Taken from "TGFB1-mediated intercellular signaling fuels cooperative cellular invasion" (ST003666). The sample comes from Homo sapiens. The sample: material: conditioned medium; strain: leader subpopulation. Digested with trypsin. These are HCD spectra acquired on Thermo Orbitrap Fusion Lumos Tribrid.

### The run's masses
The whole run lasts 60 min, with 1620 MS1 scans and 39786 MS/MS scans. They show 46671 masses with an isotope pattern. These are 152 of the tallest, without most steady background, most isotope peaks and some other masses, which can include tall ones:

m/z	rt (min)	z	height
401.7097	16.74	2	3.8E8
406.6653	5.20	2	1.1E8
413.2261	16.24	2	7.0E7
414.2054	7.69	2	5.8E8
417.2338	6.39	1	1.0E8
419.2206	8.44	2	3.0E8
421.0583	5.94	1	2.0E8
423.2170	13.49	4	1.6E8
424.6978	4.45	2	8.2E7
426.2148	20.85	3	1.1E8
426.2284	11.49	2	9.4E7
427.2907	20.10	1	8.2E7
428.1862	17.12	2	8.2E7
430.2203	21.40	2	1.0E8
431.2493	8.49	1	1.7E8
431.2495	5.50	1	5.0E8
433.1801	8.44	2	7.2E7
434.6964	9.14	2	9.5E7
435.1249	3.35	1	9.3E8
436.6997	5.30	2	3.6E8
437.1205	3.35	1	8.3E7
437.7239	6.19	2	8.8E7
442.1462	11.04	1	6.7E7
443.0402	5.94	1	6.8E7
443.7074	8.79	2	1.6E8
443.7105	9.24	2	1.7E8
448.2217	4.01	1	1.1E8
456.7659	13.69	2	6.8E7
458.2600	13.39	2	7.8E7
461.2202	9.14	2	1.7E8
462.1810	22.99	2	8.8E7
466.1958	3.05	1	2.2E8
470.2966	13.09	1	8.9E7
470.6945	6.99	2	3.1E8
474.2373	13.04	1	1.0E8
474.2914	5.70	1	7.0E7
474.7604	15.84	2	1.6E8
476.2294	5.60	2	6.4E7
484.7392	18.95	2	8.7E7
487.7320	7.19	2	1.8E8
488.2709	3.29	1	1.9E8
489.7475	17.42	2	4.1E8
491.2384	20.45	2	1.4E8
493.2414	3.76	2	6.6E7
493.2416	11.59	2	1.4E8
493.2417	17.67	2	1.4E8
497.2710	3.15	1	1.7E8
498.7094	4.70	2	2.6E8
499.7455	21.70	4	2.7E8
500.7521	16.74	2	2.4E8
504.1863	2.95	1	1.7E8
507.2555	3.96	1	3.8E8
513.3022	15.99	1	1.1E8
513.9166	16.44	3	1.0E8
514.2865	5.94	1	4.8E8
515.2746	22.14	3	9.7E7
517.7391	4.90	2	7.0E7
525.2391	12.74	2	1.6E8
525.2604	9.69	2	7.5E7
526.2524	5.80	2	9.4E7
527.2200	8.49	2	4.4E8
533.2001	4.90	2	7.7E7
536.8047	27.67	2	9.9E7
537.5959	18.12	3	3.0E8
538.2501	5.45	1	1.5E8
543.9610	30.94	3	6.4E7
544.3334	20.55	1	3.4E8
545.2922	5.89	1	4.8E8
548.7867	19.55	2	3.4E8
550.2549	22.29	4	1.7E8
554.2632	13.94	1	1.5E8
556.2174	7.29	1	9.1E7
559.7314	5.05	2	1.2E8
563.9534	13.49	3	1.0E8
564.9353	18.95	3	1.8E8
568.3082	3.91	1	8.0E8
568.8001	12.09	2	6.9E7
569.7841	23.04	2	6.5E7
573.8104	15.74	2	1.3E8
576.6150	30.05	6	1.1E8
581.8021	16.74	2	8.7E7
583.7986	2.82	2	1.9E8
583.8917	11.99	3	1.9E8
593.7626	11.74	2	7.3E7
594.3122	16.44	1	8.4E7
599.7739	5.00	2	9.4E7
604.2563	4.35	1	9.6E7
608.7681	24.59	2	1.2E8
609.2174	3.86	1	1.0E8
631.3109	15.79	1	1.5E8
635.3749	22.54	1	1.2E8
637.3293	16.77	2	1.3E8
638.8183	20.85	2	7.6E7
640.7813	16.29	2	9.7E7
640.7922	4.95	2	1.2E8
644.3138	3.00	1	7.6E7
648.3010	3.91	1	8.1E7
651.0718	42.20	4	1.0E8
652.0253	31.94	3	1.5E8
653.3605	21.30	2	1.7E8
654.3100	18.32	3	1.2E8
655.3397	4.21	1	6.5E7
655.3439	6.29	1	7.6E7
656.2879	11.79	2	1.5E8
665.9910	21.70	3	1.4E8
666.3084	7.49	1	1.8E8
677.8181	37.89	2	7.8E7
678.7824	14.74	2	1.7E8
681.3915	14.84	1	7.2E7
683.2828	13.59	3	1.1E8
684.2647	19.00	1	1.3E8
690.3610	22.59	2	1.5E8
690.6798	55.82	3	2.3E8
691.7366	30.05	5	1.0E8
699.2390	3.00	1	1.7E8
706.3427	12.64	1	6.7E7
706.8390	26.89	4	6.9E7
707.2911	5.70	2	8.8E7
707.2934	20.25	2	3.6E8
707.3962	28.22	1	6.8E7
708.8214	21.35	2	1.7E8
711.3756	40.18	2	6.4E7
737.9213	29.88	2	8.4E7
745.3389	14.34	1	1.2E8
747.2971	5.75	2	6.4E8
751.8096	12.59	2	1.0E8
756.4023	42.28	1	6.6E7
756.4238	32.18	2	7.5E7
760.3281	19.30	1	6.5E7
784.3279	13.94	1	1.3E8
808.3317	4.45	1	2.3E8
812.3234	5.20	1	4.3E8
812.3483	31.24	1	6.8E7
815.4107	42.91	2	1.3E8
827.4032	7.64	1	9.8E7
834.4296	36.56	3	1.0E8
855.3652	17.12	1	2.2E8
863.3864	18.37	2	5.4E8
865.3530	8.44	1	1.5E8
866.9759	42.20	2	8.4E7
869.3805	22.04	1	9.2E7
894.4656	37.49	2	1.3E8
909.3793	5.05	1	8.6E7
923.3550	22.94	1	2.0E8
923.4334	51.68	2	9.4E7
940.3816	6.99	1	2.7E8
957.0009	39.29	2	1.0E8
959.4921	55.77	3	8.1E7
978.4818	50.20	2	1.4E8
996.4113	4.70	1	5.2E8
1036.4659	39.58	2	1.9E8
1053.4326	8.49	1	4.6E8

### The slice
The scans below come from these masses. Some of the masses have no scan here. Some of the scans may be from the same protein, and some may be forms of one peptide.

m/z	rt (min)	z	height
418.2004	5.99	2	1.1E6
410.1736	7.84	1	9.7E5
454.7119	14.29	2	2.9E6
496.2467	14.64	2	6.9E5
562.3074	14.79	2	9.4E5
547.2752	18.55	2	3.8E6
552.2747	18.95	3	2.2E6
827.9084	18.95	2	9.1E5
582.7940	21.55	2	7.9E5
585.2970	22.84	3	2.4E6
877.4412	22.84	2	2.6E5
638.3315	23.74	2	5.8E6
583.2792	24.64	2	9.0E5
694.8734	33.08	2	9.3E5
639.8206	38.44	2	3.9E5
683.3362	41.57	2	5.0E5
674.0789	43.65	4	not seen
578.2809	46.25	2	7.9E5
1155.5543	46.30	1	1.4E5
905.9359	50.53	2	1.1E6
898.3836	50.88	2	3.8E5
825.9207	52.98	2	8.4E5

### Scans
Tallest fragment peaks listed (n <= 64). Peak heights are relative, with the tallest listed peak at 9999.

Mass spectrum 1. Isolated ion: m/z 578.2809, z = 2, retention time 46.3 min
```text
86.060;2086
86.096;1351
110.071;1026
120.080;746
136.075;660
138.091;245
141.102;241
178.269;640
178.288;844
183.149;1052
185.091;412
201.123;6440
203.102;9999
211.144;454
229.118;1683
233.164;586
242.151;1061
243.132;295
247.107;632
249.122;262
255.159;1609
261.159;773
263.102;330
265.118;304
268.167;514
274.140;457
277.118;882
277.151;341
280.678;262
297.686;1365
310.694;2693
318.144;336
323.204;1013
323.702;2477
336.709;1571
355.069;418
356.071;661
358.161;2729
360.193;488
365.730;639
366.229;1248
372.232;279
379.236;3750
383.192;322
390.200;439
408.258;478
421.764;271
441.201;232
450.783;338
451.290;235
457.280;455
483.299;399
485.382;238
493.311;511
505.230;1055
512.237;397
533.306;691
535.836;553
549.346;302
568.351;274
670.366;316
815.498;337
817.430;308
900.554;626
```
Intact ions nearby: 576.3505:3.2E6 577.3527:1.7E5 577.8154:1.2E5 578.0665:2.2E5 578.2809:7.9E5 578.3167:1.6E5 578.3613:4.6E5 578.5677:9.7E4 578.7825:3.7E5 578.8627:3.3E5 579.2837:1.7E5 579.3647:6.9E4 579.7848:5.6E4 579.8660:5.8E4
Possible peptides:
* DIEFIYTAPS | 0.98
Source protein: Metalloproteinase inhibitor 2 (TIMP2, P16035)
Fragment ions:
```text
86.060;2086 "none"
86.096;1351 "imm L/I"
110.071;1026 "none"
120.080;746 "imm F"
136.075;660 "imm Y"
138.091;245 "none"
141.102;241 "none"
178.269;640 "none"
178.288;844 "none"
183.149;1052 "none"
185.091;412 "y2-H2O"
201.123;6440 "a2"
203.102;9999 "y2"
211.144;454 "none"
229.118;1683 "b2"
233.164;586 "none"
242.151;1061 "none"
243.132;295 "none"
247.107;632 "none"
249.122;262 "none"
255.159;1609 "none"
261.159;773 "none"
263.102;330 "none"
265.118;304 "none"
268.167;514 "none"
274.140;457 "y3"
277.118;882 "none"
277.151;341 "none"
280.678;262 "none"
297.686;1365 "none"
310.694;2693 "none"
318.144;336 "none"
323.204;1013 "none"
323.702;2477 "none"
336.709;1571 "none"
355.069;418 "none"
356.071;661 "none"
358.161;2729 "b3"
360.193;488 "none"
365.730;639 "none"
366.229;1248 "none"
372.232;279 "none"
379.236;3750 "none"
383.192;322 "none"
390.200;439 "int(IEF)"
408.258;478 "none"
421.764;271 "none"
441.201;232 "none"
450.783;338 "none"
451.290;235 "none"
457.280;455 "none"
483.299;399 "none"
485.382;238 "none"
493.311;511 "none"
505.230;1055 "b4"
512.237;397 "none"
533.306;691 "none"
535.836;553 "none"
549.346;302 "none"
568.351;274 "none"
670.366;316 "none"
815.498;337 "none"
817.430;308 "none"
900.554;626 "none"
```

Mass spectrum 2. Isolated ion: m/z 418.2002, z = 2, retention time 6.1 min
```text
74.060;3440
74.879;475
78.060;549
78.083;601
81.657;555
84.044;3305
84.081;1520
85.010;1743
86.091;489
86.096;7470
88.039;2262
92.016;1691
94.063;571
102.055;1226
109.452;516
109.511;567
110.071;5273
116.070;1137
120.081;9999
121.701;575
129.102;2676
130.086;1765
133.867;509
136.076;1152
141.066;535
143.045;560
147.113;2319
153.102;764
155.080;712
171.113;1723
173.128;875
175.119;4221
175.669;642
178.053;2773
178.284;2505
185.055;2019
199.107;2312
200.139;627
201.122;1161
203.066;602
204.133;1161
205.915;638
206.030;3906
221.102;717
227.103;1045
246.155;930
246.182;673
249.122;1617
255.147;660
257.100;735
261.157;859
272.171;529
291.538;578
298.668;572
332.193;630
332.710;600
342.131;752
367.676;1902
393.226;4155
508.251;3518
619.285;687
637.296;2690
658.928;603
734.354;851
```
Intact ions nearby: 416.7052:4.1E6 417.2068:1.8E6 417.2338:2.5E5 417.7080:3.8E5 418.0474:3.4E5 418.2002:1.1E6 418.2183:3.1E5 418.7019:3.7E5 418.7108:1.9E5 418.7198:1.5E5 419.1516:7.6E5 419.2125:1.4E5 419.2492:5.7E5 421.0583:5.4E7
Possible peptides:
* TPEDFAR | 0.99
Source protein: Vacuolar protein sorting-associated protein VTA1 homolog (VTA1, Q9NP79)
Fragment ions:
```text
74.060;3440 "a1"
74.879;475 "none"
78.060;549 "none"
78.083;601 "none"
81.657;555 "none"
84.044;3305 "imm E-H2O"
84.081;1520 "none"
85.010;1743 "none"
86.091;489 "none"
86.096;7470 "none"
88.039;2262 "imm D"
92.016;1691 "none"
94.063;571 "none"
102.055;1226 "imm E"
109.452;516 "none"
109.511;567 "none"
110.071;5273 "none"
116.070;1137 "none"
120.081;9999 "imm F"
121.701;575 "none"
129.102;2676 "none"
130.086;1765 "none"
133.867;509 "none"
136.076;1152 "none"
141.066;535 "none"
143.045;560 "none"
147.113;2319 "none"
153.102;764 "none"
155.080;712 "none"
171.113;1723 "a2"
173.128;875 "none"
175.119;4221 "y1"
175.669;642 "none"
178.053;2773 "none"
178.284;2505 "none"
185.055;2019 "none"
199.107;2312 "b2"
200.139;627 "none"
201.122;1161 "none"
203.066;602 "none"
204.133;1161 "none"
205.915;638 "none"
206.030;3906 "none"
221.102;717 "none"
227.103;1045 "none"
246.155;930 "y2"
246.182;673 "none"
249.122;1617 "none"
255.147;660 "none"
257.100;735 "none"
261.157;859 "none"
272.171;529 "none"
291.538;578 "none"
298.668;572 "none"
332.193;630 "none"
332.710;600 "none"
342.131;752 "int(PED)"
367.676;1902 "y6++"
393.226;4155 "y3"
508.251;3518 "y4"
619.285;687 "y5-H2O"
637.296;2690 "y5"
658.928;603 "none"
734.354;851 "y6"
```

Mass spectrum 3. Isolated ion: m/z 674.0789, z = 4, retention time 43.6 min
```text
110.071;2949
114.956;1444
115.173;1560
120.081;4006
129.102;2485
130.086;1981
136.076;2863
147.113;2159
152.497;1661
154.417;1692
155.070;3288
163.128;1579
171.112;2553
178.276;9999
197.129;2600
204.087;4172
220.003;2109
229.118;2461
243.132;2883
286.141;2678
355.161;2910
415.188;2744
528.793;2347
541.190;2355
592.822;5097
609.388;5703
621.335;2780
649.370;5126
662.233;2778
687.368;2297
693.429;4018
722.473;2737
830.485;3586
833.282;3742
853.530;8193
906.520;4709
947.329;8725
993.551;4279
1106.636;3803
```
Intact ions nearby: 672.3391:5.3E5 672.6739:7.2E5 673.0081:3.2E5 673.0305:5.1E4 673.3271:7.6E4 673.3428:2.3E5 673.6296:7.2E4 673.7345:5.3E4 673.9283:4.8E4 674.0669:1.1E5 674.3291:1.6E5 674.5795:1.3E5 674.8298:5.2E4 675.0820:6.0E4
Possible peptides:
* MHDYDGNNLLDGLELSTAITHVHK | 0.90
Source protein: Multiple coagulation factor deficiency protein 2 (MCFD2, Q8NI22)
Fragment ions:
```text
110.071;2949 "imm H"
114.956;1444 "none"
115.173;1560 "none"
120.081;4006 "none"
129.102;2485 "y1-H2O"
130.086;1981 "y1-NH3"
136.076;2863 "imm Y"
147.113;2159 "y1"
152.497;1661 "none"
154.417;1692 "none"
155.070;3288 "none"
163.128;1579 "none"
171.112;2553 "none"
178.276;9999 "none"
197.129;2600 "none"
204.087;4172 "none"
220.003;2109 "none"
229.118;2461 "none"
243.132;2883 "none"
286.141;2678 "int(LDG)"
355.161;2910 "none"
415.188;2744 "none"
528.793;2347 "none"
541.190;2355 "none"
592.822;5097 "none"
609.388;5703 "none"
621.335;2780 "y5"
649.370;5126 "none"
662.233;2778 "b5"
687.368;2297 "none"
693.429;4018 "none"
722.473;2737 "none"
830.485;3586 "none"
833.282;3742 "b7"
853.530;8193 "none"
906.520;4709 "y8"
947.329;8725 "b8"
993.551;4279 "y9"
1106.636;3803 "y10"
```

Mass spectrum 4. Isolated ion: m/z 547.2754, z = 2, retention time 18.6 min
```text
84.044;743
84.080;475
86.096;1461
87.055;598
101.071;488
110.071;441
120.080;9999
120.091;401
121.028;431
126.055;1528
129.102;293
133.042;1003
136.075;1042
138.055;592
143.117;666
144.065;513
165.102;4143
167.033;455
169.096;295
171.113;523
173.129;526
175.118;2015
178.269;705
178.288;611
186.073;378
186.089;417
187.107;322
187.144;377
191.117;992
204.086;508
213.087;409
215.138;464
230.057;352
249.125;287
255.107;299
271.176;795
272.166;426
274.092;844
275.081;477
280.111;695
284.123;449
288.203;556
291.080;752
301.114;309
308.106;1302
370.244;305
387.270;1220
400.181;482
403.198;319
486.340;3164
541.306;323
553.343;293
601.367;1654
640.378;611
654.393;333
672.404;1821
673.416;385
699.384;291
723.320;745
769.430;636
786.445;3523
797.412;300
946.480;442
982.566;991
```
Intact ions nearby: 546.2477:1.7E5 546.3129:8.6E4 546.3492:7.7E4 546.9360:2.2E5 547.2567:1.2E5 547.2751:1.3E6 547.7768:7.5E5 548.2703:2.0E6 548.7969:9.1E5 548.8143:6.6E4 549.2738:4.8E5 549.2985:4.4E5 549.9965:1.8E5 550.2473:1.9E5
Possible peptides:
* FC[+57.0215]NADVVIR | 0.99
Source protein: Metalloproteinase inhibitor 2 (TIMP2, P16035)
Fragment ions:
```text
84.044;743 "none"
84.080;475 "none"
86.096;1461 "imm L/I"
87.055;598 "imm N"
101.071;488 "none"
110.071;441 "none"
120.080;9999 "imm F"
120.091;401 "none"
121.028;431 "none"
126.055;1528 "none"
129.102;293 "none"
133.042;1003 "imm C(cam)"
136.075;1042 "none"
138.055;592 "none"
143.117;666 "none"
144.065;513 "none"
165.102;4143 "none"
167.033;455 "none"
169.096;295 "none"
171.113;523 "none"
173.129;526 "none"
175.118;2015 "y1"
178.269;705 "none"
178.288;611 "none"
186.073;378 "none"
186.089;417 "none"
187.107;322 "none"
187.144;377 "none"
191.117;992 "none"
204.086;508 "none"
213.087;409 "none"
215.138;464 "none"
230.057;352 "none"
249.125;287 "none"
255.107;299 "none"
271.176;795 "y2-NH3"
272.166;426 "none"
274.092;844 "none"
275.081;477 "int(C[+57.0215]N)"
280.111;695 "a2"
284.123;449 "none"
288.203;556 "y2"
291.080;752 "none"
301.114;309 "int(NAD)"
308.106;1302 "b2"
370.244;305 "y3-NH3"
387.270;1220 "y3"
400.181;482 "int(NADV)"
403.198;319 "none"
486.340;3164 "y4"
541.306;323 "none"
553.343;293 "none"
601.367;1654 "y5"
640.378;611 "none"
654.393;333 "y6-H2O"
672.404;1821 "y6"
673.416;385 "none"
699.384;291 "none"
723.320;745 "none"
769.430;636 "none"
786.445;3523 "y7"
797.412;300 "none"
946.480;442 "y8"
982.566;991 "none"
```

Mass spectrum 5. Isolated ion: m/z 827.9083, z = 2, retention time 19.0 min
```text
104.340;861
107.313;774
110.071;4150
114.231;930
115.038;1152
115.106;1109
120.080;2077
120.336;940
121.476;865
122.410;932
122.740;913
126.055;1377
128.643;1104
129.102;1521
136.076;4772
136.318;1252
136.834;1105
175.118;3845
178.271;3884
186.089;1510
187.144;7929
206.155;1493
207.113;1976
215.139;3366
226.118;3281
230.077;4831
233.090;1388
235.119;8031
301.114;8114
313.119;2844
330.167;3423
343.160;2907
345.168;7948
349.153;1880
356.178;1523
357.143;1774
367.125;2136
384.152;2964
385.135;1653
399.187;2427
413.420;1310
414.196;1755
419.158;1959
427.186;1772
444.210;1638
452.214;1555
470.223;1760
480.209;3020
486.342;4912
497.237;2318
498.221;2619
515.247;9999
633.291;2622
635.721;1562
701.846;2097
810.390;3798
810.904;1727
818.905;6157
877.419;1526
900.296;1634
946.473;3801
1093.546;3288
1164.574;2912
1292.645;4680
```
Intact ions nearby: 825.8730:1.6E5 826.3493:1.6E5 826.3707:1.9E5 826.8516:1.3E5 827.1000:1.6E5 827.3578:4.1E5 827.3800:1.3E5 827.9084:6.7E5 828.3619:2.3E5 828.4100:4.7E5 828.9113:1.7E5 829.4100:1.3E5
Compared with scan 4, the neutral mass is about 561.27 Da heavier. The peaks in common include scan 4's y1, y4 and y8.
Possible peptides:
* HPQQAFC[+57.0215]NADVVIR | 0.99
Source protein: Metalloproteinase inhibitor 2 (TIMP2, P16035)
Fragment ions:
```text
104.340;861 "none"
107.313;774 "none"
110.071;4150 "imm H"
114.231;930 "none"
115.038;1152 "none"
115.106;1109 "none"
120.080;2077 "imm F"
120.336;940 "none"
121.476;865 "none"
122.410;932 "none"
122.740;913 "none"
126.055;1377 "none"
128.643;1104 "none"
129.102;1521 "none"
136.076;4772 "none"
136.318;1252 "none"
136.834;1105 "none"
175.118;3845 "y1"
178.271;3884 "none"
186.089;1510 "none"
187.144;7929 "none"
206.155;1493 "none"
207.113;1976 "none"
215.139;3366 "none"
226.118;3281 "none"
230.077;4831 "none"
233.090;1388 "none"
235.119;8031 "b2"
301.114;8114 "int(NAD)"
313.119;2844 "none"
330.167;3423 "none"
343.160;2907 "none"
345.168;7948 "b3-H2O"
349.153;1880 "none"
356.178;1523 "none"
357.143;1774 "none"
367.125;2136 "none"
384.152;2964 "none"
385.135;1653 "none"
399.187;2427 "none"
413.420;1310 "none"
414.196;1755 "none"
419.158;1959 "none"
427.186;1772 "none"
444.210;1638 "none"
452.214;1555 "none"
470.223;1760 "none"
480.209;3020 "none"
486.342;4912 "y4"
497.237;2318 "none"
498.221;2619 "none"
515.247;9999 "none"
633.291;2622 "none"
635.721;1562 "none"
701.846;2097 "y12-H2O++"
810.390;3798 "none"
810.904;1727 "none"
818.905;6157 "parent-H2O++"
877.419;1526 "none"
900.296;1634 "none"
946.473;3801 "y8"
1093.546;3288 "y9"
1164.574;2912 "y10"
1292.645;4680 "y11"
```

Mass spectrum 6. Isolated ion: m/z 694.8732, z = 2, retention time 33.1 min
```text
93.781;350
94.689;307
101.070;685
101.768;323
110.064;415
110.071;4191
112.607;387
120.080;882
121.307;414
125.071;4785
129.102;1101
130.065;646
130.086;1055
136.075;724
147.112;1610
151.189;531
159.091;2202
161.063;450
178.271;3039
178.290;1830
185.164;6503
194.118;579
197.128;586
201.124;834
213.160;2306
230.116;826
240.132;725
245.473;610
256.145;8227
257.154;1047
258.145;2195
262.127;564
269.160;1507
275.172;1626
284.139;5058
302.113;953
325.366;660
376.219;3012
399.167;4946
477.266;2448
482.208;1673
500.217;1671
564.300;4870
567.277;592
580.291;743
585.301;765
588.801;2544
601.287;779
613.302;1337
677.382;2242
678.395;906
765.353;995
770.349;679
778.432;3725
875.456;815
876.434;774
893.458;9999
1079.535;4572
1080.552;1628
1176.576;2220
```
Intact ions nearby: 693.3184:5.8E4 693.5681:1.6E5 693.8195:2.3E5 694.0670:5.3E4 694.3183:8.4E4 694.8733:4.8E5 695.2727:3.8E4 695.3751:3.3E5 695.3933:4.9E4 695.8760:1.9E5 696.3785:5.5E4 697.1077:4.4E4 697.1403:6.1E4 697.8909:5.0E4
Possible peptides:
* IVPWDTLSTTQK | 0.99
Source protein: Metalloproteinase inhibitor 2 (TIMP2, P16035)
Fragment ions:
```text
93.781;350 "none"
94.689;307 "none"
101.070;685 "imm Q"
101.768;323 "none"
110.064;415 "none"
110.071;4191 "none"
112.607;387 "none"
120.080;882 "none"
121.307;414 "none"
125.071;4785 "none"
129.102;1101 "y1-H2O"
130.065;646 "none"
130.086;1055 "y1-NH3"
136.075;724 "none"
147.112;1610 "y1"
151.189;531 "none"
159.091;2202 "imm W"
161.063;450 "none"
178.271;3039 "none"
178.290;1830 "none"
185.164;6503 "a2"
194.118;579 "none"
197.128;586 "int(VP)"
201.124;834 "int(LS)"
213.160;2306 "b2"
230.116;826 "int(TQ)"
240.132;725 "none"
245.473;610 "none"
256.145;8227 "int(PW-CO)"
257.154;1047 "none"
258.145;2195 "y2-NH3"
262.127;564 "none"
269.160;1507 "none"
275.172;1626 "y2"
284.139;5058 "int(PW)"
302.113;953 "int(WD)"
325.366;660 "none"
376.219;3012 "y3"
399.167;4946 "int(PWD)"
477.266;2448 "y4"
482.208;1673 "none"
500.217;1671 "int(PWDT)"
564.300;4870 "y5"
567.277;592 "none"
580.291;743 "y10-NH3++"
585.301;765 "none"
588.801;2544 "y10++"
601.287;779 "none"
613.302;1337 "int(PWDTL)"
677.382;2242 "y6"
678.395;906 "none"
765.353;995 "none"
770.349;679 "none"
778.432;3725 "y7"
875.456;815 "y8-H2O"
876.434;774 "y8-NH3"
893.458;9999 "y8"
1079.535;4572 "y9"
1080.552;1628 "none"
1176.576;2220 "none"
```

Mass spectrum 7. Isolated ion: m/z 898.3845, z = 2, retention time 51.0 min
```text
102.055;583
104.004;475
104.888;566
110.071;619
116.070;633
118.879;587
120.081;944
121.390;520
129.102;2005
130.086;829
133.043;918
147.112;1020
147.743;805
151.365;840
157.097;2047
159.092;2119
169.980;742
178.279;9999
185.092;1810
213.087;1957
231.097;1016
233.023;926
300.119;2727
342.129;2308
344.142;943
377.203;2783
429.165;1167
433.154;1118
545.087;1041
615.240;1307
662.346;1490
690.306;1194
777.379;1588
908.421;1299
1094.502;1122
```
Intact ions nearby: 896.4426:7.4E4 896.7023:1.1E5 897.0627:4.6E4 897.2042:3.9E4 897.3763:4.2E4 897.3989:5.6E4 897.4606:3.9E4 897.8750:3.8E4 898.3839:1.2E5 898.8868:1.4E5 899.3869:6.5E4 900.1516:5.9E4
Possible peptides:
* SPDEC[+57.0215]LWMDWVTEK | 0.99
Source protein: Metalloproteinase inhibitor 2 (TIMP2, P16035)
Fragment ions:
```text
102.055;583 "imm E"
104.004;475 "none"
104.888;566 "none"
110.071;619 "none"
116.070;633 "none"
118.879;587 "none"
120.081;944 "none"
121.390;520 "none"
129.102;2005 "y1-H2O"
130.086;829 "y1-NH3"
133.043;918 "imm C(cam)"
147.112;1020 "y1"
147.743;805 "none"
151.365;840 "none"
157.097;2047 "a2"
159.092;2119 "imm W"
169.980;742 "none"
178.279;9999 "none"
185.092;1810 "b2"
213.087;1957 "none"
231.097;1016 "none"
233.023;926 "none"
300.119;2727 "b3"
342.129;2308 "int(PDE)"
344.142;943 "none"
377.203;2783 "y3"
429.165;1167 "b4"
433.154;1118 "int(WMD)"
545.087;1041 "none"
615.240;1307 "none"
662.346;1490 "y5"
690.306;1194 "none"
777.379;1588 "y6"
908.421;1299 "y7"
1094.502;1122 "y8"
```

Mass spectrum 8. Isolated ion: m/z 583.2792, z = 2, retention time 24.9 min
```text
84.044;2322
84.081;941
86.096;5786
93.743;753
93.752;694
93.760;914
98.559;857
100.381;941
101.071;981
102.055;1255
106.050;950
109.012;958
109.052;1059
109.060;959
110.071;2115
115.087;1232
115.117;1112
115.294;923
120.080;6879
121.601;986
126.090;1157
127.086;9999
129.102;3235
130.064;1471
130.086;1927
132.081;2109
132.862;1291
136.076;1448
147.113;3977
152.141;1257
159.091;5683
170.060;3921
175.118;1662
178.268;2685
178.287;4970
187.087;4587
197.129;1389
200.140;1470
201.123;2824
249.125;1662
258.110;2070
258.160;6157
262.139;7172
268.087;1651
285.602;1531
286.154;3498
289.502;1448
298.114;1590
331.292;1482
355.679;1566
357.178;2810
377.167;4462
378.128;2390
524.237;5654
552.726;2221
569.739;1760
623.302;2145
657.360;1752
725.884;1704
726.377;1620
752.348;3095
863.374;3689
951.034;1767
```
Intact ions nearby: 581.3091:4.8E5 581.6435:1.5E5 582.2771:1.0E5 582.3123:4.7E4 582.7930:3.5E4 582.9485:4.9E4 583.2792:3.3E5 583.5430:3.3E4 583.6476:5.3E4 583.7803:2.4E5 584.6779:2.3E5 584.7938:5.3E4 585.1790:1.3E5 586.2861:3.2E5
Possible peptides:
* VWQEVFDDK | 0.98
Source protein: Beta-hexosaminidase subunit beta (HEXB, P07686)
Fragment ions:
```text
84.044;2322 "imm E-H2O"
84.081;941 "imm K-NH3"
86.096;5786 "none"
93.743;753 "none"
93.752;694 "none"
93.760;914 "none"
98.559;857 "none"
100.381;941 "none"
101.071;981 "imm Q"
102.055;1255 "imm E"
106.050;950 "none"
109.012;958 "none"
109.052;1059 "none"
109.060;959 "none"
110.071;2115 "none"
115.087;1232 "none"
115.117;1112 "none"
115.294;923 "none"
120.080;6879 "imm F"
121.601;986 "none"
126.090;1157 "none"
127.086;9999 "none"
129.102;3235 "y1-H2O"
130.064;1471 "none"
130.086;1927 "y1-NH3"
132.081;2109 "none"
132.862;1291 "none"
136.076;1448 "none"
147.113;3977 "y1"
152.141;1257 "none"
159.091;5683 "imm W"
170.060;3921 "none"
175.118;1662 "none"
178.268;2685 "none"
178.287;4970 "none"
187.087;4587 "none"
197.129;1389 "none"
200.140;1470 "none"
201.123;2824 "none"
249.125;1662 "none"
258.110;2070 "none"
258.160;6157 "a2"
262.139;7172 "y2"
268.087;1651 "none"
285.602;1531 "none"
286.154;3498 "b2"
289.502;1448 "none"
298.114;1590 "none"
331.292;1482 "none"
355.679;1566 "none"
357.178;2810 "int(QEV)"
377.167;4462 "y3"
378.128;2390 "int(FDD)"
524.237;5654 "y4"
552.726;2221 "none"
569.739;1760 "none"
623.302;2145 "y5"
657.360;1752 "none"
725.884;1704 "none"
726.377;1620 "none"
752.348;3095 "y6"
863.374;3689 "y7-NH3"
951.034;1767 "none"
```

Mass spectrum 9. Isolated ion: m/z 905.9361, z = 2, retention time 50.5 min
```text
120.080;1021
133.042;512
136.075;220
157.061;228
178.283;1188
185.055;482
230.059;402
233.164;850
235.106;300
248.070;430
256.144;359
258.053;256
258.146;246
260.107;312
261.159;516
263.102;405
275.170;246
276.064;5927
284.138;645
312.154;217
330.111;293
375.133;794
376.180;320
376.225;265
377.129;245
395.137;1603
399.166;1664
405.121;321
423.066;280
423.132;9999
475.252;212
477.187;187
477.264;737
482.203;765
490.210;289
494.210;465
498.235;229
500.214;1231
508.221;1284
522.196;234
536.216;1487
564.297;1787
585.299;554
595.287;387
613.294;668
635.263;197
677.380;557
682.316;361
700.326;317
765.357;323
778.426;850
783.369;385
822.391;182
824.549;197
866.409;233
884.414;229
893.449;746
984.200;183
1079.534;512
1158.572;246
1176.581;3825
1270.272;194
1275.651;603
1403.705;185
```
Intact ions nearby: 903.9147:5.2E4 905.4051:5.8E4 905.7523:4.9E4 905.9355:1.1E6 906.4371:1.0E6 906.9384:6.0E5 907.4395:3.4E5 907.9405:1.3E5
Compared with scan 6, the neutral mass is about 422.13 Da heavier. Recurring here: scan 6's y2, y4, y5, y6, y7, y8 and y9.
Possible peptides:
* C[+57.0215]DFIVPWDTLSTTQK | 0.99
Source protein: Metalloproteinase inhibitor 2 (TIMP2, P16035)
Fragment ions:
```text
120.080;1021 "imm F"
133.042;512 "a1"
136.075;220 "none"
157.061;228 "none"
178.283;1188 "none"
185.055;482 "none"
230.059;402 "none"
233.164;850 "int(FI-CO)"
235.106;300 "int(DF-CO)"
248.070;430 "a2"
256.144;359 "int(PW-CO)"
258.053;256 "b2-H2O"
258.146;246 "y2-NH3"
260.107;312 "none"
261.159;516 "int(FI)"
263.102;405 "int(DF)"
275.170;246 "y2"
276.064;5927 "b2"
284.138;645 "int(PW)"
312.154;217 "none"
330.111;293 "none"
375.133;794 "none"
376.180;320 "none"
376.225;265 "none"
377.129;245 "none"
395.137;1603 "a3"
399.166;1664 "int(PWD)"
405.121;321 "b3-H2O"
423.066;280 "none"
423.132;9999 "b3"
475.252;212 "int(DFIV)"
477.187;187 "none"
477.264;737 "y4"
482.203;765 "none"
490.210;289 "none"
494.210;465 "none"
498.235;229 "int(VPWD)"
500.214;1231 "int(PWDT)"
508.221;1284 "a4"
522.196;234 "none"
536.216;1487 "b4"
564.297;1787 "y5"
585.299;554 "none"
595.287;387 "none"
613.294;668 "int(PWDTL)"
635.263;197 "none"
677.380;557 "y6"
682.316;361 "none"
700.326;317 "int(PWDTLS)"
765.357;323 "none"
778.426;850 "y7"
783.369;385 "none"
822.391;182 "none"
824.549;197 "none"
866.409;233 "none"
884.414;229 "none"
893.449;746 "y8"
984.200;183 "none"
1079.534;512 "y9"
1158.572;246 "y10-H2O"
1176.581;3825 "y10"
1270.272;194 "none"
1275.651;603 "y11"
1403.705;185 "none"
```

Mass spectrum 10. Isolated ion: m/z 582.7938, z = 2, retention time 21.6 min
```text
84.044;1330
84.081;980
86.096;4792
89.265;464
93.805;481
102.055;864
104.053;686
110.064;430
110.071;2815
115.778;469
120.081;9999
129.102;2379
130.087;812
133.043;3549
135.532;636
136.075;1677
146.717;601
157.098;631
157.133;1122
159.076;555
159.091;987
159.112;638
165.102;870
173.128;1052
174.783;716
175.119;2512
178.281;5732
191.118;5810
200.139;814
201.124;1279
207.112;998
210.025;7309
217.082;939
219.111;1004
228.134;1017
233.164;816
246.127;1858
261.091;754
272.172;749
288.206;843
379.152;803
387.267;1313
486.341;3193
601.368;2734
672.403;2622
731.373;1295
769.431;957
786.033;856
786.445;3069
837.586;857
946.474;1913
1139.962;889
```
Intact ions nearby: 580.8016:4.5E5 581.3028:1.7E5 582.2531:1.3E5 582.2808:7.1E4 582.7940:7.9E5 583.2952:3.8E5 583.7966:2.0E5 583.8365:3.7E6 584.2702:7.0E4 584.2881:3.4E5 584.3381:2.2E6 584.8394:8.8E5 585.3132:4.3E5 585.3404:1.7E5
Compared with scan 4, the neutral mass is about 71.04 Da heavier. Recurring here: that scan's y1, y2, y3, y4, y5, y6, y7 and y8.
Possible peptides:
* AFC[+57.0215]NADVVIR | 0.99
Source protein: Metalloproteinase inhibitor 2 (TIMP2, P16035)
Fragment ions:
```text
84.044;1330 "none"
84.081;980 "none"
86.096;4792 "imm L/I"
89.265;464 "none"
93.805;481 "none"
102.055;864 "none"
104.053;686 "none"
110.064;430 "none"
110.071;2815 "none"
115.778;469 "none"
120.081;9999 "imm F"
129.102;2379 "none"
130.087;812 "none"
133.043;3549 "imm C(cam)"
135.532;636 "none"
136.075;1677 "none"
146.717;601 "none"
157.098;631 "none"
157.133;1122 "none"
159.076;555 "none"
159.091;987 "none"
159.112;638 "none"
165.102;870 "none"
173.128;1052 "none"
174.783;716 "none"
175.119;2512 "y1"
178.281;5732 "none"
191.118;5810 "a2"
200.139;814 "none"
201.124;1279 "none"
207.112;998 "none"
210.025;7309 "none"
217.082;939 "none"
219.111;1004 "b2"
228.134;1017 "none"
233.164;816 "none"
246.127;1858 "none"
261.091;754 "none"
272.172;749 "none"
288.206;843 "y2"
379.152;803 "none"
387.267;1313 "y3"
486.341;3193 "y4"
601.368;2734 "y5"
672.403;2622 "y6"
731.373;1295 "none"
769.431;957 "y7-NH3"
786.033;856 "none"
786.445;3069 "y7"
837.586;857 "none"
946.474;1913 "y8"
1139.962;889 "none"
```

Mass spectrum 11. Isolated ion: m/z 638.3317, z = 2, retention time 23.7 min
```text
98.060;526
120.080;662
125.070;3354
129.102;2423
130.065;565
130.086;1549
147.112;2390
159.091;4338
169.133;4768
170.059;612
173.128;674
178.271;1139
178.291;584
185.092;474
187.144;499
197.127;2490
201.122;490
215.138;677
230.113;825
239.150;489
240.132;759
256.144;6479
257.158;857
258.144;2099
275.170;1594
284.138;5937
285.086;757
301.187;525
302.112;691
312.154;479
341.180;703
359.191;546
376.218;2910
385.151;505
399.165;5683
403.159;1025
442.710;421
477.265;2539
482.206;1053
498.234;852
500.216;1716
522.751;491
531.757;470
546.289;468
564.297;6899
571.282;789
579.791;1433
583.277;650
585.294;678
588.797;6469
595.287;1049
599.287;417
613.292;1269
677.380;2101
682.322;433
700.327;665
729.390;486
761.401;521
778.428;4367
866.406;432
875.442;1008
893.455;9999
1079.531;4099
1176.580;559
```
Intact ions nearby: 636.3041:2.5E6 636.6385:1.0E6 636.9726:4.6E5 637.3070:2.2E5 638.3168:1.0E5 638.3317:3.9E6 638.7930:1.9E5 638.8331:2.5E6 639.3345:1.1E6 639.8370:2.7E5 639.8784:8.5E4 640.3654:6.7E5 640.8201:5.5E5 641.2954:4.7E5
Relative to scan 6, this peptide measures about 113.08 Da lighter. Recurring here: that scan's y3, y4, y5, y6, y7, y8, y9 and y10++.
Possible peptides:
* VPWDTLSTTQK | 0.99
Source protein: Metalloproteinase inhibitor 2 (TIMP2, P16035)
Fragment ions:
```text
98.060;526 "none"
120.080;662 "none"
125.070;3354 "none"
129.102;2423 "y1-H2O"
130.065;565 "none"
130.086;1549 "y1-NH3"
147.112;2390 "y1"
159.091;4338 "imm W"
169.133;4768 "a2"
170.059;612 "none"
173.128;674 "int(LS-CO)"
178.271;1139 "none"
178.291;584 "none"
185.092;474 "none"
187.144;499 "int(TL-CO)"
197.127;2490 "b2"
201.122;490 "int(LS)"
215.138;677 "int(TL)"
230.113;825 "int(TQ)"
239.150;489 "none"
240.132;759 "none"
256.144;6479 "int(PW-CO)"
257.158;857 "y2-H2O"
258.144;2099 "y2-NH3"
275.170;1594 "y2"
284.138;5937 "int(PW)"
285.086;757 "none"
301.187;525 "none"
302.112;691 "int(WD)"
312.154;479 "none"
341.180;703 "none"
359.191;546 "y3-NH3"
376.218;2910 "y3"
385.151;505 "int(WDT-H2O)"
399.165;5683 "int(PWD)"
403.159;1025 "int(WDT)"
442.710;421 "none"
477.265;2539 "y4"
482.206;1053 "none"
498.234;852 "b4"
500.216;1716 "int(PWDT)"
522.751;491 "none"
531.757;470 "y9-NH3++"
546.289;468 "y5-H2O"
564.297;6899 "y5"
571.282;789 "none"
579.791;1433 "y10-H2O++"
583.277;650 "none"
585.294;678 "none"
588.797;6469 "y10++"
595.287;1049 "none"
599.287;417 "none"
613.292;1269 "int(PWDTL)"
677.380;2101 "y6"
682.322;433 "none"
700.327;665 "int(PWDTLS)"
729.390;486 "none"
761.401;521 "y7-NH3"
778.428;4367 "y7"
866.406;432 "none"
875.442;1008 "y8-H2O"
893.455;9999 "y8"
1079.531;4099 "y9"
1176.580;559 "y10"
```

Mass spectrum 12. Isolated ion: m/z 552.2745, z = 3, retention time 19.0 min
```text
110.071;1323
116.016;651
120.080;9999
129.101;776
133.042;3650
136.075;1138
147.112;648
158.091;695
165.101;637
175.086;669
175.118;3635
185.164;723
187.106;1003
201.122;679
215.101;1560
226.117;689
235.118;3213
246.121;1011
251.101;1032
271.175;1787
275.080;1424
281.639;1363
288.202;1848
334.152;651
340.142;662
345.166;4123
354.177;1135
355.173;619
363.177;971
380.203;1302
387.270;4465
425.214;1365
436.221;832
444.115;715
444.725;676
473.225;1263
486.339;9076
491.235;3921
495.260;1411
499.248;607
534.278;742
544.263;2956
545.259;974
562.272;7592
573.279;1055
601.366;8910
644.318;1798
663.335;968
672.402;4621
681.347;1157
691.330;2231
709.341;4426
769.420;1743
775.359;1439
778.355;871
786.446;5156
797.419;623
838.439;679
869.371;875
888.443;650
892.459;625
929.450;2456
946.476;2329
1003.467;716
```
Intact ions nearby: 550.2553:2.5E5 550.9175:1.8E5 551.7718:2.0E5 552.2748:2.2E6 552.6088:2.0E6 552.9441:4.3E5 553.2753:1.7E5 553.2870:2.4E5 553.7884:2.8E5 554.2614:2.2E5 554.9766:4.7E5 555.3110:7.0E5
The same neutral mass as scan 5, in a different charge state and at about the same time. Recurring here: that scan's b2, y1, y4 and y8.
Possible peptides:
* HPQQAFC[+57.0215]NADVVIR | 0.99
Source protein: Metalloproteinase inhibitor 2 (TIMP2, P16035)
Fragment ions:
```text
110.071;1323 "imm H"
116.016;651 "none"
120.080;9999 "imm F"
129.101;776 "none"
133.042;3650 "imm C(cam)"
136.075;1138 "none"
147.112;648 "none"
158.091;695 "y1-NH3"
165.101;637 "none"
175.086;669 "none"
175.118;3635 "y1"
185.164;723 "none"
187.106;1003 "int(DV-CO)"
201.122;679 "none"
215.101;1560 "int(DV)"
226.117;689 "int(PQ)"
235.118;3213 "b2"
246.121;1011 "b4++"
251.101;1032 "none"
271.175;1787 "y2-NH3"
275.080;1424 "int(C[+57.0215]N)"
281.639;1363 "b5++"
288.202;1848 "y2"
334.152;651 "none"
340.142;662 "none"
345.166;4123 "b3-H2O"
354.177;1135 "int(PQQ)"
355.173;619 "b6++"
363.177;971 "b3"
380.203;1302 "none"
387.270;4465 "y3"
425.214;1365 "int(PQQA)"
436.221;832 "none"
444.115;715 "none"
444.725;676 "none"
473.225;1263 "b4-H2O"
486.339;9076 "y4"
491.235;3921 "b4"
495.260;1411 "none"
499.248;607 "none"
534.278;742 "a5"
544.263;2956 "b5-H2O"
545.259;974 "none"
562.272;7592 "b5"
573.279;1055 "none"
601.366;8910 "y5"
644.318;1798 "none"
663.335;968 "none"
672.402;4621 "y6"
681.347;1157 "a6"
691.330;2231 "b6-H2O"
709.341;4426 "b6"
769.420;1743 "y7-NH3"
775.359;1439 "none"
778.355;871 "none"
786.446;5156 "y7"
797.419;623 "none"
838.439;679 "none"
869.371;875 "b7"
888.443;650 "none"
892.459;625 "none"
929.450;2456 "y8-NH3"
946.476;2329 "y8"
1003.467;716 "none"
```

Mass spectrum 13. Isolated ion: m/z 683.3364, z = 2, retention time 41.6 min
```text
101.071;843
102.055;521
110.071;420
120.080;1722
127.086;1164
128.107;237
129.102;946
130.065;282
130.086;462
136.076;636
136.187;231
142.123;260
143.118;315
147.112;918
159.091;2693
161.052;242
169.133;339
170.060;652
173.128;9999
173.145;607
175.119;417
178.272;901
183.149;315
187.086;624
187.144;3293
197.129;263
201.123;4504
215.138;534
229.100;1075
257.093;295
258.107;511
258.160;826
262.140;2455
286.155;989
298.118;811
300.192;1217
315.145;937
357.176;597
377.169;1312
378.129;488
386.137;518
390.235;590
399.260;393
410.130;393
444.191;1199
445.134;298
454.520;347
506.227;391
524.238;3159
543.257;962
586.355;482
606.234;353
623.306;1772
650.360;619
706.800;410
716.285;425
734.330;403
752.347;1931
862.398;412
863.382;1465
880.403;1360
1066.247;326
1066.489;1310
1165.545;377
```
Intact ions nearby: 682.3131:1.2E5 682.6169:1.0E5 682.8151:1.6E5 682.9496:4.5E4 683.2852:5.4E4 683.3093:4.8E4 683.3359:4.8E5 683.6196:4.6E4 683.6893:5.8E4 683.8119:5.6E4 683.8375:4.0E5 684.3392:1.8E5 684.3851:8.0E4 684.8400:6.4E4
Compared with scan 8, the neutral mass is about 200.11 Da heavier. Shared peaks include that scan's y1, y2, y3, y4, y5 and y6.
Possible peptides:
* SIVWQEVFDDK | 0.99
Source protein: Beta-hexosaminidase subunit beta (HEXB, P07686)
Fragment ions:
```text
101.071;843 "imm Q"
102.055;521 "imm E"
110.071;420 "none"
120.080;1722 "imm F"
127.086;1164 "none"
128.107;237 "none"
129.102;946 "y1-H2O"
130.065;282 "none"
130.086;462 "y1-NH3"
136.076;636 "none"
136.187;231 "none"
142.123;260 "none"
143.118;315 "none"
147.112;918 "y1"
159.091;2693 "imm W"
161.052;242 "none"
169.133;339 "none"
170.060;652 "none"
173.128;9999 "a2"
173.145;607 "none"
175.119;417 "none"
178.272;901 "none"
183.149;315 "none"
187.086;624 "none"
187.144;3293 "none"
197.129;263 "none"
201.123;4504 "b2"
215.138;534 "none"
229.100;1075 "none"
257.093;295 "none"
258.107;511 "int(QE)"
258.160;826 "int(VW-CO)"
262.140;2455 "y2"
286.155;989 "int(VW)"
298.118;811 "none"
300.192;1217 "b3"
315.145;937 "int(WQ)"
357.176;597 "int(QEV)"
377.169;1312 "y3"
378.129;488 "int(FDD)"
386.137;518 "none"
390.235;590 "none"
399.260;393 "none"
410.130;393 "none"
444.191;1199 "int(WQE)"
445.134;298 "none"
454.520;347 "none"
506.227;391 "y4-H2O"
524.238;3159 "y4"
543.257;962 "int(VWQE)"
586.355;482 "none"
606.234;353 "none"
623.306;1772 "y5"
650.360;619 "none"
706.800;410 "none"
716.285;425 "none"
734.330;403 "y6-H2O"
752.347;1931 "y6"
862.398;412 "y7-H2O"
863.382;1465 "y7-NH3"
880.403;1360 "y7"
1066.247;326 "none"
1066.489;1310 "y8"
1165.545;377 "y9"
```

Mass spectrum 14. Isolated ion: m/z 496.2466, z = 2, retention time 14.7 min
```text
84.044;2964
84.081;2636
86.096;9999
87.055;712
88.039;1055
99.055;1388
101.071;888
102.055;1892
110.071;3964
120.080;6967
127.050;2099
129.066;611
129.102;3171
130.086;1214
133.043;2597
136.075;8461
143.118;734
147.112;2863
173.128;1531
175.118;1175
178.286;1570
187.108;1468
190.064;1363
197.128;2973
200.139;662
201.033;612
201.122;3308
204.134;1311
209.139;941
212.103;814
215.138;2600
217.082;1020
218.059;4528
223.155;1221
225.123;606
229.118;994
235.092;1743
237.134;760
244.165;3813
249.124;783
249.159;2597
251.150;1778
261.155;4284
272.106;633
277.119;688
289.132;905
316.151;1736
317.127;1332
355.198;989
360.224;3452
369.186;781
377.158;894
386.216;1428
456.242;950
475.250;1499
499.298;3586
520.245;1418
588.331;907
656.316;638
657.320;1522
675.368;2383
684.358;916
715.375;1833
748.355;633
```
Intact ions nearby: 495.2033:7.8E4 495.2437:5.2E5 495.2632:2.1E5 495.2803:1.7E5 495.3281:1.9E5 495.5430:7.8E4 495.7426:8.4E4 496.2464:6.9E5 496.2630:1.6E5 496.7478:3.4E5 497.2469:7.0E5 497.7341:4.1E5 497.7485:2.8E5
Possible peptides:
* C[+57.0215]GVSLDVGGK | 0.99
Source protein: Metalloproteinase inhibitor 2 (TIMP2, P16035)
Fragment ions:
```text
84.044;2964 "none"
84.081;2636 "imm K-NH3"
86.096;9999 "imm L/I"
87.055;712 "none"
88.039;1055 "imm D"
99.055;1388 "none"
101.071;888 "none"
102.055;1892 "none"
110.071;3964 "none"
120.080;6967 "none"
127.050;2099 "none"
129.066;611 "none"
129.102;3171 "y1-H2O"
130.086;1214 "y1-NH3"
133.043;2597 "a1"
136.075;8461 "none"
143.118;734 "none"
147.112;2863 "y1"
173.128;1531 "none"
175.118;1175 "none"
178.286;1570 "none"
187.108;1468 "y2-NH3"
190.064;1363 "a2"
197.128;2973 "none"
200.139;662 "none"
201.033;612 "none"
201.122;3308 "none"
204.134;1311 "y2"
209.139;941 "none"
212.103;814 "none"
215.138;2600 "none"
217.082;1020 "none"
218.059;4528 "b2"
223.155;1221 "none"
225.123;606 "none"
229.118;994 "none"
235.092;1743 "none"
237.134;760 "none"
244.165;3813 "none"
249.124;783 "none"
249.159;2597 "none"
251.150;1778 "none"
261.155;4284 "y3"
272.106;633 "none"
277.119;688 "none"
289.132;905 "a3"
316.151;1736 "int(SLD)"
317.127;1332 "b3"
355.198;989 "none"
360.224;3452 "y4"
369.186;781 "none"
377.158;894 "none"
386.216;1428 "none"
456.242;950 "none"
475.250;1499 "y5"
499.298;3586 "none"
520.245;1418 "none"
588.331;907 "y6"
656.316;638 "none"
657.320;1522 "none"
675.368;2383 "y7"
684.358;916 "none"
715.375;1833 "none"
748.355;633 "none"
```

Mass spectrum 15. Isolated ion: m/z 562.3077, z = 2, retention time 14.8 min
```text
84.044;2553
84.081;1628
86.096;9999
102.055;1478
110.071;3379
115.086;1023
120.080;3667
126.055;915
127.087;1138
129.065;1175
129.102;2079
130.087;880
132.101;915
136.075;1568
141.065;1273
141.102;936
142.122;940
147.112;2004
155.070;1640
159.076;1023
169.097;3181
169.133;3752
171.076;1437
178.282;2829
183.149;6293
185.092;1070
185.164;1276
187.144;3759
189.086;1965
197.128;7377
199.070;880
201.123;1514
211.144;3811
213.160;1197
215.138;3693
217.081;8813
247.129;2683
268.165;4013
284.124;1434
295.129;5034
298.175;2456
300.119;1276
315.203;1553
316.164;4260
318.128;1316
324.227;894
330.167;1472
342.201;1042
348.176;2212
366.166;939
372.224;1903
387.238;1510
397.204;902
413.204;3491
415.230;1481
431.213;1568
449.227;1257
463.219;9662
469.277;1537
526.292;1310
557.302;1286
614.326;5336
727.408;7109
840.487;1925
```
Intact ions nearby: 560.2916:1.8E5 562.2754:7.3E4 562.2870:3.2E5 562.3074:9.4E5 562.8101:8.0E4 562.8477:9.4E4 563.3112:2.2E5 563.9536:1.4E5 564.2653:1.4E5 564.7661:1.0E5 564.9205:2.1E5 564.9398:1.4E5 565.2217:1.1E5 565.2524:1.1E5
Possible peptides:
* ADPLLGGQGPAK | 0.99
Source protein: Low-density lipoprotein receptor-related protein 8 (LRP8, Q14114)
Fragment ions:
```text
84.044;2553 "imm Q-NH3"
84.081;1628 "imm K-NH3"
86.096;9999 "imm L/I"
102.055;1478 "none"
110.071;3379 "none"
115.086;1023 "none"
120.080;3667 "none"
126.055;915 "none"
127.087;1138 "none"
129.065;1175 "none"
129.102;2079 "y1-H2O"
130.087;880 "y1-NH3"
132.101;915 "none"
136.075;1568 "none"
141.065;1273 "none"
141.102;936 "none"
142.122;940 "none"
147.112;2004 "y1"
155.070;1640 "none"
159.076;1023 "a2"
169.097;3181 "none"
169.133;3752 "none"
171.076;1437 "none"
178.282;2829 "none"
183.149;6293 "none"
185.092;1070 "none"
185.164;1276 "none"
187.144;3759 "none"
189.086;1965 "none"
197.128;7377 "none"
199.070;880 "none"
201.123;1514 "y2-NH3"
211.144;3811 "none"
213.160;1197 "none"
215.138;3693 "none"
217.081;8813 "none"
247.129;2683 "none"
268.165;4013 "none"
284.124;1434 "b3"
295.129;5034 "none"
298.175;2456 "y3-NH3"
300.119;1276 "none"
315.203;1553 "y3"
316.164;4260 "none"
318.128;1316 "none"
324.227;894 "int(PLL)"
330.167;1472 "none"
342.201;1042 "none"
348.176;2212 "none"
366.166;939 "none"
372.224;1903 "y4"
387.238;1510 "none"
397.204;902 "b4"
413.204;3491 "none"
415.230;1481 "none"
431.213;1568 "none"
449.227;1257 "none"
463.219;9662 "none"
469.277;1537 "y10++"
526.292;1310 "none"
557.302;1286 "y6"
614.326;5336 "y7"
727.408;7109 "y8"
840.487;1925 "y9"
```

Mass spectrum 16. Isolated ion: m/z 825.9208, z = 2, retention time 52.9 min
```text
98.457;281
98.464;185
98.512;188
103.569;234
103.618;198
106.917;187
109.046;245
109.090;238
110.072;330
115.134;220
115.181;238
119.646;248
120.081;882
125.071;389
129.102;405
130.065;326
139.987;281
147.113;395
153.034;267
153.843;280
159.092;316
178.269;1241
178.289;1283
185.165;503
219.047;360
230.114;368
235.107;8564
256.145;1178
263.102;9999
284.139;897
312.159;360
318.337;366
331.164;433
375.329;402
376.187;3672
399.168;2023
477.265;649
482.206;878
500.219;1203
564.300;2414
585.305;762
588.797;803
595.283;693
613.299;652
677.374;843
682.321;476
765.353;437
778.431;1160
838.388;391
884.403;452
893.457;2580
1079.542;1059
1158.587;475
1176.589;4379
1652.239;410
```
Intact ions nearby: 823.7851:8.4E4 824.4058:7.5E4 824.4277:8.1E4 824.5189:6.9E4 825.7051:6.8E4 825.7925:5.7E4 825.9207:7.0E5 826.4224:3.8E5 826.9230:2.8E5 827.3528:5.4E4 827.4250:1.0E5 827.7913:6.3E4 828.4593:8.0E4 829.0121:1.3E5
Compared with scan 9, this peptide measures about 160.03 Da lighter. Recurring here: scan 9's y4, y5, y7, y8, y9 and y10. Moved by the same mass: scan 9's b3 to 263.10 (b2 here), b4 to 376.19 (b3 here).
Possible peptides:
* DFIVPWDTLSTTQK | 0.99
Source protein: Metalloproteinase inhibitor 2 (TIMP2, P16035)
Fragment ions:
```text
98.457;281 "none"
98.464;185 "none"
98.512;188 "none"
103.569;234 "none"
103.618;198 "none"
106.917;187 "none"
109.046;245 "none"
109.090;238 "none"
110.072;330 "none"
115.134;220 "none"
115.181;238 "none"
119.646;248 "none"
120.081;882 "imm F"
125.071;389 "none"
129.102;405 "y1-H2O"
130.065;326 "none"
139.987;281 "none"
147.113;395 "y1"
153.034;267 "none"
153.843;280 "none"
159.092;316 "imm W"
178.269;1241 "none"
178.289;1283 "none"
185.165;503 "none"
219.047;360 "none"
230.114;368 "int(TQ)"
235.107;8564 "a2"
256.145;1178 "int(PW-CO)"
263.102;9999 "b2"
284.139;897 "int(PW)"
312.159;360 "none"
318.337;366 "none"
331.164;433 "none"
375.329;402 "none"
376.187;3672 "b3"
399.168;2023 "int(PWD)"
477.265;649 "y4"
482.206;878 "none"
500.219;1203 "none"
564.300;2414 "y5"
585.305;762 "none"
588.797;803 "y10++"
595.283;693 "none"
613.299;652 "int(PWDTL)"
677.374;843 "none"
682.321;476 "none"
765.353;437 "none"
778.431;1160 "y7"
838.388;391 "none"
884.403;452 "none"
893.457;2580 "y8"
1079.542;1059 "y9"
1158.587;475 "y10-H2O"
1176.589;4379 "y10"
1652.239;410 "none"
```

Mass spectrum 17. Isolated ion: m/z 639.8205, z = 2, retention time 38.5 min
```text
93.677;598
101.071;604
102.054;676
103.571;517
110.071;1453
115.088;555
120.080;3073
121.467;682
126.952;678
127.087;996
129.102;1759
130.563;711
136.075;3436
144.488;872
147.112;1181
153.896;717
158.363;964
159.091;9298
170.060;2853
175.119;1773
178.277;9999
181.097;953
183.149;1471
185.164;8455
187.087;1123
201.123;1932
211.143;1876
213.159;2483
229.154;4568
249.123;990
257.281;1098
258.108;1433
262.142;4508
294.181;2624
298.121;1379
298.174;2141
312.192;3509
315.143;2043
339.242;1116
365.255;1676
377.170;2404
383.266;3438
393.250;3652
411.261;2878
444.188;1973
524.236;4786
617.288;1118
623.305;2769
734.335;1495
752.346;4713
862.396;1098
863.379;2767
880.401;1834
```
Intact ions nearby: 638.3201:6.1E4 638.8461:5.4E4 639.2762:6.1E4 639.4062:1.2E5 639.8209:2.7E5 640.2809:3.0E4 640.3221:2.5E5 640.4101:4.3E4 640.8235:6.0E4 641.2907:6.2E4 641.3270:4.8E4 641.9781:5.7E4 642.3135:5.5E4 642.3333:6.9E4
Compared with scan 13, this peptide measures about 87.03 Da lighter. Shared peaks include that scan's y1, y2, y3, y4, y5, y6 and y7. Moved by the same mass: that scan's b3 to 213.16 (b2 here).
Possible peptides:
* IVWQEVFDDK | 0.99
Source protein: Beta-hexosaminidase subunit beta (HEXB, P07686)
Fragment ions:
```text
93.677;598 "none"
101.071;604 "imm Q"
102.054;676 "imm E"
103.571;517 "none"
110.071;1453 "none"
115.088;555 "none"
120.080;3073 "imm F"
121.467;682 "none"
126.952;678 "none"
127.087;996 "none"
129.102;1759 "y1-H2O"
130.563;711 "none"
136.075;3436 "none"
144.488;872 "none"
147.112;1181 "y1"
153.896;717 "none"
158.363;964 "none"
159.091;9298 "imm W"
170.060;2853 "none"
175.119;1773 "none"
178.277;9999 "none"
181.097;953 "none"
183.149;1471 "none"
185.164;8455 "a2"
187.087;1123 "none"
201.123;1932 "none"
211.143;1876 "none"
213.159;2483 "b2"
229.154;4568 "none"
249.123;990 "none"
257.281;1098 "none"
258.108;1433 "int(QE)"
262.142;4508 "y2"
294.181;2624 "none"
298.121;1379 "none"
298.174;2141 "none"
312.192;3509 "none"
315.143;2043 "int(WQ)"
339.242;1116 "none"
365.255;1676 "none"
377.170;2404 "y3"
383.266;3438 "none"
393.250;3652 "none"
411.261;2878 "none"
444.188;1973 "int(WQE)"
524.236;4786 "y4"
617.288;1118 "none"
623.305;2769 "y5"
734.335;1495 "y6-H2O"
752.346;4713 "y6"
862.396;1098 "y7-H2O"
863.379;2767 "y7-NH3"
880.401;1834 "y7"
```

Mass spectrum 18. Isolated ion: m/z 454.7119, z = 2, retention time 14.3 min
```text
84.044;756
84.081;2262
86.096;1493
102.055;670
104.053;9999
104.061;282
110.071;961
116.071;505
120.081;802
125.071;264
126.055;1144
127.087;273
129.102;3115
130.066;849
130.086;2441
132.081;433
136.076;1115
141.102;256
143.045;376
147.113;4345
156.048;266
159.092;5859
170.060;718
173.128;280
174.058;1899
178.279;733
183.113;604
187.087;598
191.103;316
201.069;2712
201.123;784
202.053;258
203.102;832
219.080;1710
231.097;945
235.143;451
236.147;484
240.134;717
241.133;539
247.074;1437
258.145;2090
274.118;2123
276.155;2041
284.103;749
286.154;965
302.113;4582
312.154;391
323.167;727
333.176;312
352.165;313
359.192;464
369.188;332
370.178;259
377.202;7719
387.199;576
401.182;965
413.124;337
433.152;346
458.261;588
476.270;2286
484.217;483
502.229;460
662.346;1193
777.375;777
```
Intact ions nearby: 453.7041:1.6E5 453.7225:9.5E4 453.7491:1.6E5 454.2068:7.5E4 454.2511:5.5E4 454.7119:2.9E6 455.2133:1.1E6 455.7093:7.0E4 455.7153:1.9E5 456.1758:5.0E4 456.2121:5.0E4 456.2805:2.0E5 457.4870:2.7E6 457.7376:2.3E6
Against scan 7, the neutral mass is about 887.35 Da lighter. The peaks in common include that scan's y1, y3, y5 and y6.
Possible peptides:
* MDWVTEK | 0.99
Source protein: Metalloproteinase inhibitor 2 (TIMP2, P16035)
Fragment ions:
```text
84.044;756 "imm E-H2O"
84.081;2262 "imm K-NH3"
86.096;1493 "none"
102.055;670 "imm E"
104.053;9999 "imm M"
104.061;282 "none"
110.071;961 "none"
116.071;505 "none"
120.081;802 "none"
125.071;264 "none"
126.055;1144 "none"
127.087;273 "none"
129.102;3115 "y1-H2O"
130.066;849 "none"
130.086;2441 "y1-NH3"
132.081;433 "none"
136.076;1115 "none"
141.102;256 "none"
143.045;376 "none"
147.113;4345 "y1"
156.048;266 "none"
159.092;5859 "imm W"
170.060;718 "none"
173.128;280 "int(VT-CO)"
174.058;1899 "none"
178.279;733 "none"
183.113;604 "int(VT-H2O)"
187.087;598 "none"
191.103;316 "none"
201.069;2712 "none"
201.123;784 "int(VT)"
202.053;258 "none"
203.102;832 "int(TE-CO)"
219.080;1710 "a2"
231.097;945 "int(TE)"
235.143;451 "none"
236.147;484 "none"
240.134;717 "none"
241.133;539 "none"
247.074;1437 "b2"
258.145;2090 "y2-H2O"
274.118;2123 "int(DW-CO)"
276.155;2041 "y2"
284.103;749 "none"
286.154;965 "int(WV)"
302.113;4582 "int(DW)"
312.154;391 "none"
323.167;727 "y5-NH3++"
333.176;312 "none"
352.165;313 "none"
359.192;464 "y3-H2O"
369.188;332 "none"
370.178;259 "none"
377.202;7719 "y3"
387.199;576 "int(WVT)"
401.182;965 "int(DWV)"
413.124;337 "none"
433.152;346 "b3"
458.261;588 "y4-H2O"
476.270;2286 "y4"
484.217;483 "none"
502.229;460 "int(DWVT)"
662.346;1193 "y5"
777.375;777 "y6"
```

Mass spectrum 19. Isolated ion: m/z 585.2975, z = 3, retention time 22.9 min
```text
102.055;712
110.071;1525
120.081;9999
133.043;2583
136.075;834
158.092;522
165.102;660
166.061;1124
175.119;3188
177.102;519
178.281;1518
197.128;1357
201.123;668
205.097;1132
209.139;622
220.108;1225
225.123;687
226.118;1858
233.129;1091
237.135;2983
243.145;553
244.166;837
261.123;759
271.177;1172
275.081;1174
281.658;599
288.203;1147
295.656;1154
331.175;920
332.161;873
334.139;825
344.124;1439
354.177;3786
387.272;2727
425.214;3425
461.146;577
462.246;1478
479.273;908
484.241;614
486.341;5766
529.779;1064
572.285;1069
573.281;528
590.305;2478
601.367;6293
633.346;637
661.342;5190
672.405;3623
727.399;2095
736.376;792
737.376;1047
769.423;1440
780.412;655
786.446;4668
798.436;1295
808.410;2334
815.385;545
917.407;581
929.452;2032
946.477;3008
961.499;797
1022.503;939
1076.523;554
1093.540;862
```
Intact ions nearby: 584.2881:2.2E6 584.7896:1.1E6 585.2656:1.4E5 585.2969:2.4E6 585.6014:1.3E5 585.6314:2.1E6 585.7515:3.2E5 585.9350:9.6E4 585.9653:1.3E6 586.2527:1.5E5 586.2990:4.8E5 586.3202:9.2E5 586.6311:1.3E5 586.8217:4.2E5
Against scan 5, this peptide measures about 99.07 Da heavier. Shared peaks include that scan's y1, y4, y8 and y9.
Possible peptides:
* VHPQQAFC[+57.0215]NADVVIR | 0.99
Source protein: Metalloproteinase inhibitor 2 (TIMP2, P16035)
Fragment ions:
```text
102.055;712 "none"
110.071;1525 "imm H"
120.081;9999 "imm F"
133.043;2583 "imm C(cam)"
136.075;834 "none"
158.092;522 "y1-NH3"
165.102;660 "none"
166.061;1124 "none"
175.119;3188 "y1"
177.102;519 "none"
178.281;1518 "none"
197.128;1357 "none"
201.123;668 "none"
205.097;1132 "none"
209.139;622 "a2"
220.108;1225 "none"
225.123;687 "none"
226.118;1858 "int(PQ)"
233.129;1091 "none"
237.135;2983 "b2"
243.145;553 "none"
244.166;837 "none"
261.123;759 "none"
271.177;1172 "y2-NH3"
275.081;1174 "int(C[+57.0215]N)"
281.658;599 "none"
288.203;1147 "y2"
295.656;1154 "b5++"
331.175;920 "b6++"
332.161;873 "none"
334.139;825 "none"
344.124;1439 "none"
354.177;3786 "int(PQQ)"
387.272;2727 "y3"
425.214;3425 "int(PQQA)"
461.146;577 "int(C[+57.0215]NAD)"
462.246;1478 "b4"
479.273;908 "none"
484.241;614 "none"
486.341;5766 "y4"
529.779;1064 "none"
572.285;1069 "int(PQQAF)"
573.281;528 "b5-NH3"
590.305;2478 "b5"
601.367;6293 "y5"
633.346;637 "a6"
661.342;5190 "b6"
672.405;3623 "y6"
727.399;2095 "none"
736.376;792 "none"
737.376;1047 "none"
769.423;1440 "y7-NH3"
780.412;655 "a7"
786.446;4668 "y7"
798.436;1295 "none"
808.410;2334 "b7"
815.385;545 "none"
917.407;581 "none"
929.452;2032 "y8-NH3"
946.477;3008 "y8"
961.499;797 "none"
1022.503;939 "none"
1076.523;554 "y9-NH3"
1093.540;862 "y9"
```

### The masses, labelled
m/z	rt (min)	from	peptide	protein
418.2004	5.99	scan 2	TPEDFAR	VTA1
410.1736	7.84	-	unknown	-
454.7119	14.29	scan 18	MDWVTEK	TIMP2
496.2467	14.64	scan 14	C[+57.0215]GVSLDVGGK	TIMP2
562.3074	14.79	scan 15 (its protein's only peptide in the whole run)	ADPLLGGQGPAK	LRP8 (rests on one peptide)
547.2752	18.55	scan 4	FC[+57.0215]NADVVIR	TIMP2
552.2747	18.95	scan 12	HPQQAFC[+57.0215]NADVVIR	TIMP2
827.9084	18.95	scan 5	HPQQAFC[+57.0215]NADVVIR	TIMP2
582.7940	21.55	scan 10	AFC[+57.0215]NADVVIR	TIMP2
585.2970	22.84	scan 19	VHPQQAFC[+57.0215]NADVVIR	TIMP2
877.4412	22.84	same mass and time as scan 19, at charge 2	VHPQQAFC[+57.0215]NADVVIR	TIMP2
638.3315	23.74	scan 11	VPWDTLSTTQK	TIMP2
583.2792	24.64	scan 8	VWQEVFDDK	HEXB
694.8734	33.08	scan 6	IVPWDTLSTTQK	TIMP2
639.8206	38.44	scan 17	IVWQEVFDDK	HEXB
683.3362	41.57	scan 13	SIVWQEVFDDK	HEXB
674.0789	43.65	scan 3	MHDYDGNNLLDGLELSTAITHVHK	MCFD2
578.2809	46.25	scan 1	DIEFIYTAPS	TIMP2
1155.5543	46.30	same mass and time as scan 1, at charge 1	DIEFIYTAPS	TIMP2
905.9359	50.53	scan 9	C[+57.0215]DFIVPWDTLSTTQK	TIMP2
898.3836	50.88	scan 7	SPDEC[+57.0215]LWMDWVTEK	TIMP2
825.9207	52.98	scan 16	DFIVPWDTLSTTQK	TIMP2

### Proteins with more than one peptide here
- Scans 1, 4, 5, 6, 7, 9, 10, 11, 12, 14, 16, 18 and 19: 12 peptides of Metalloproteinase inhibitor 2 (TIMP2, P16035). These scans cover residues 32-46, 85-94, 98-107, 127-141 and 168-181 of its 220 residues.
- Scans 8, 13 and 17: 3 peptides of Beta-hexosaminidase subunit beta (HEXB, P07686). These scans cover residues 402-412 of its 556 residues.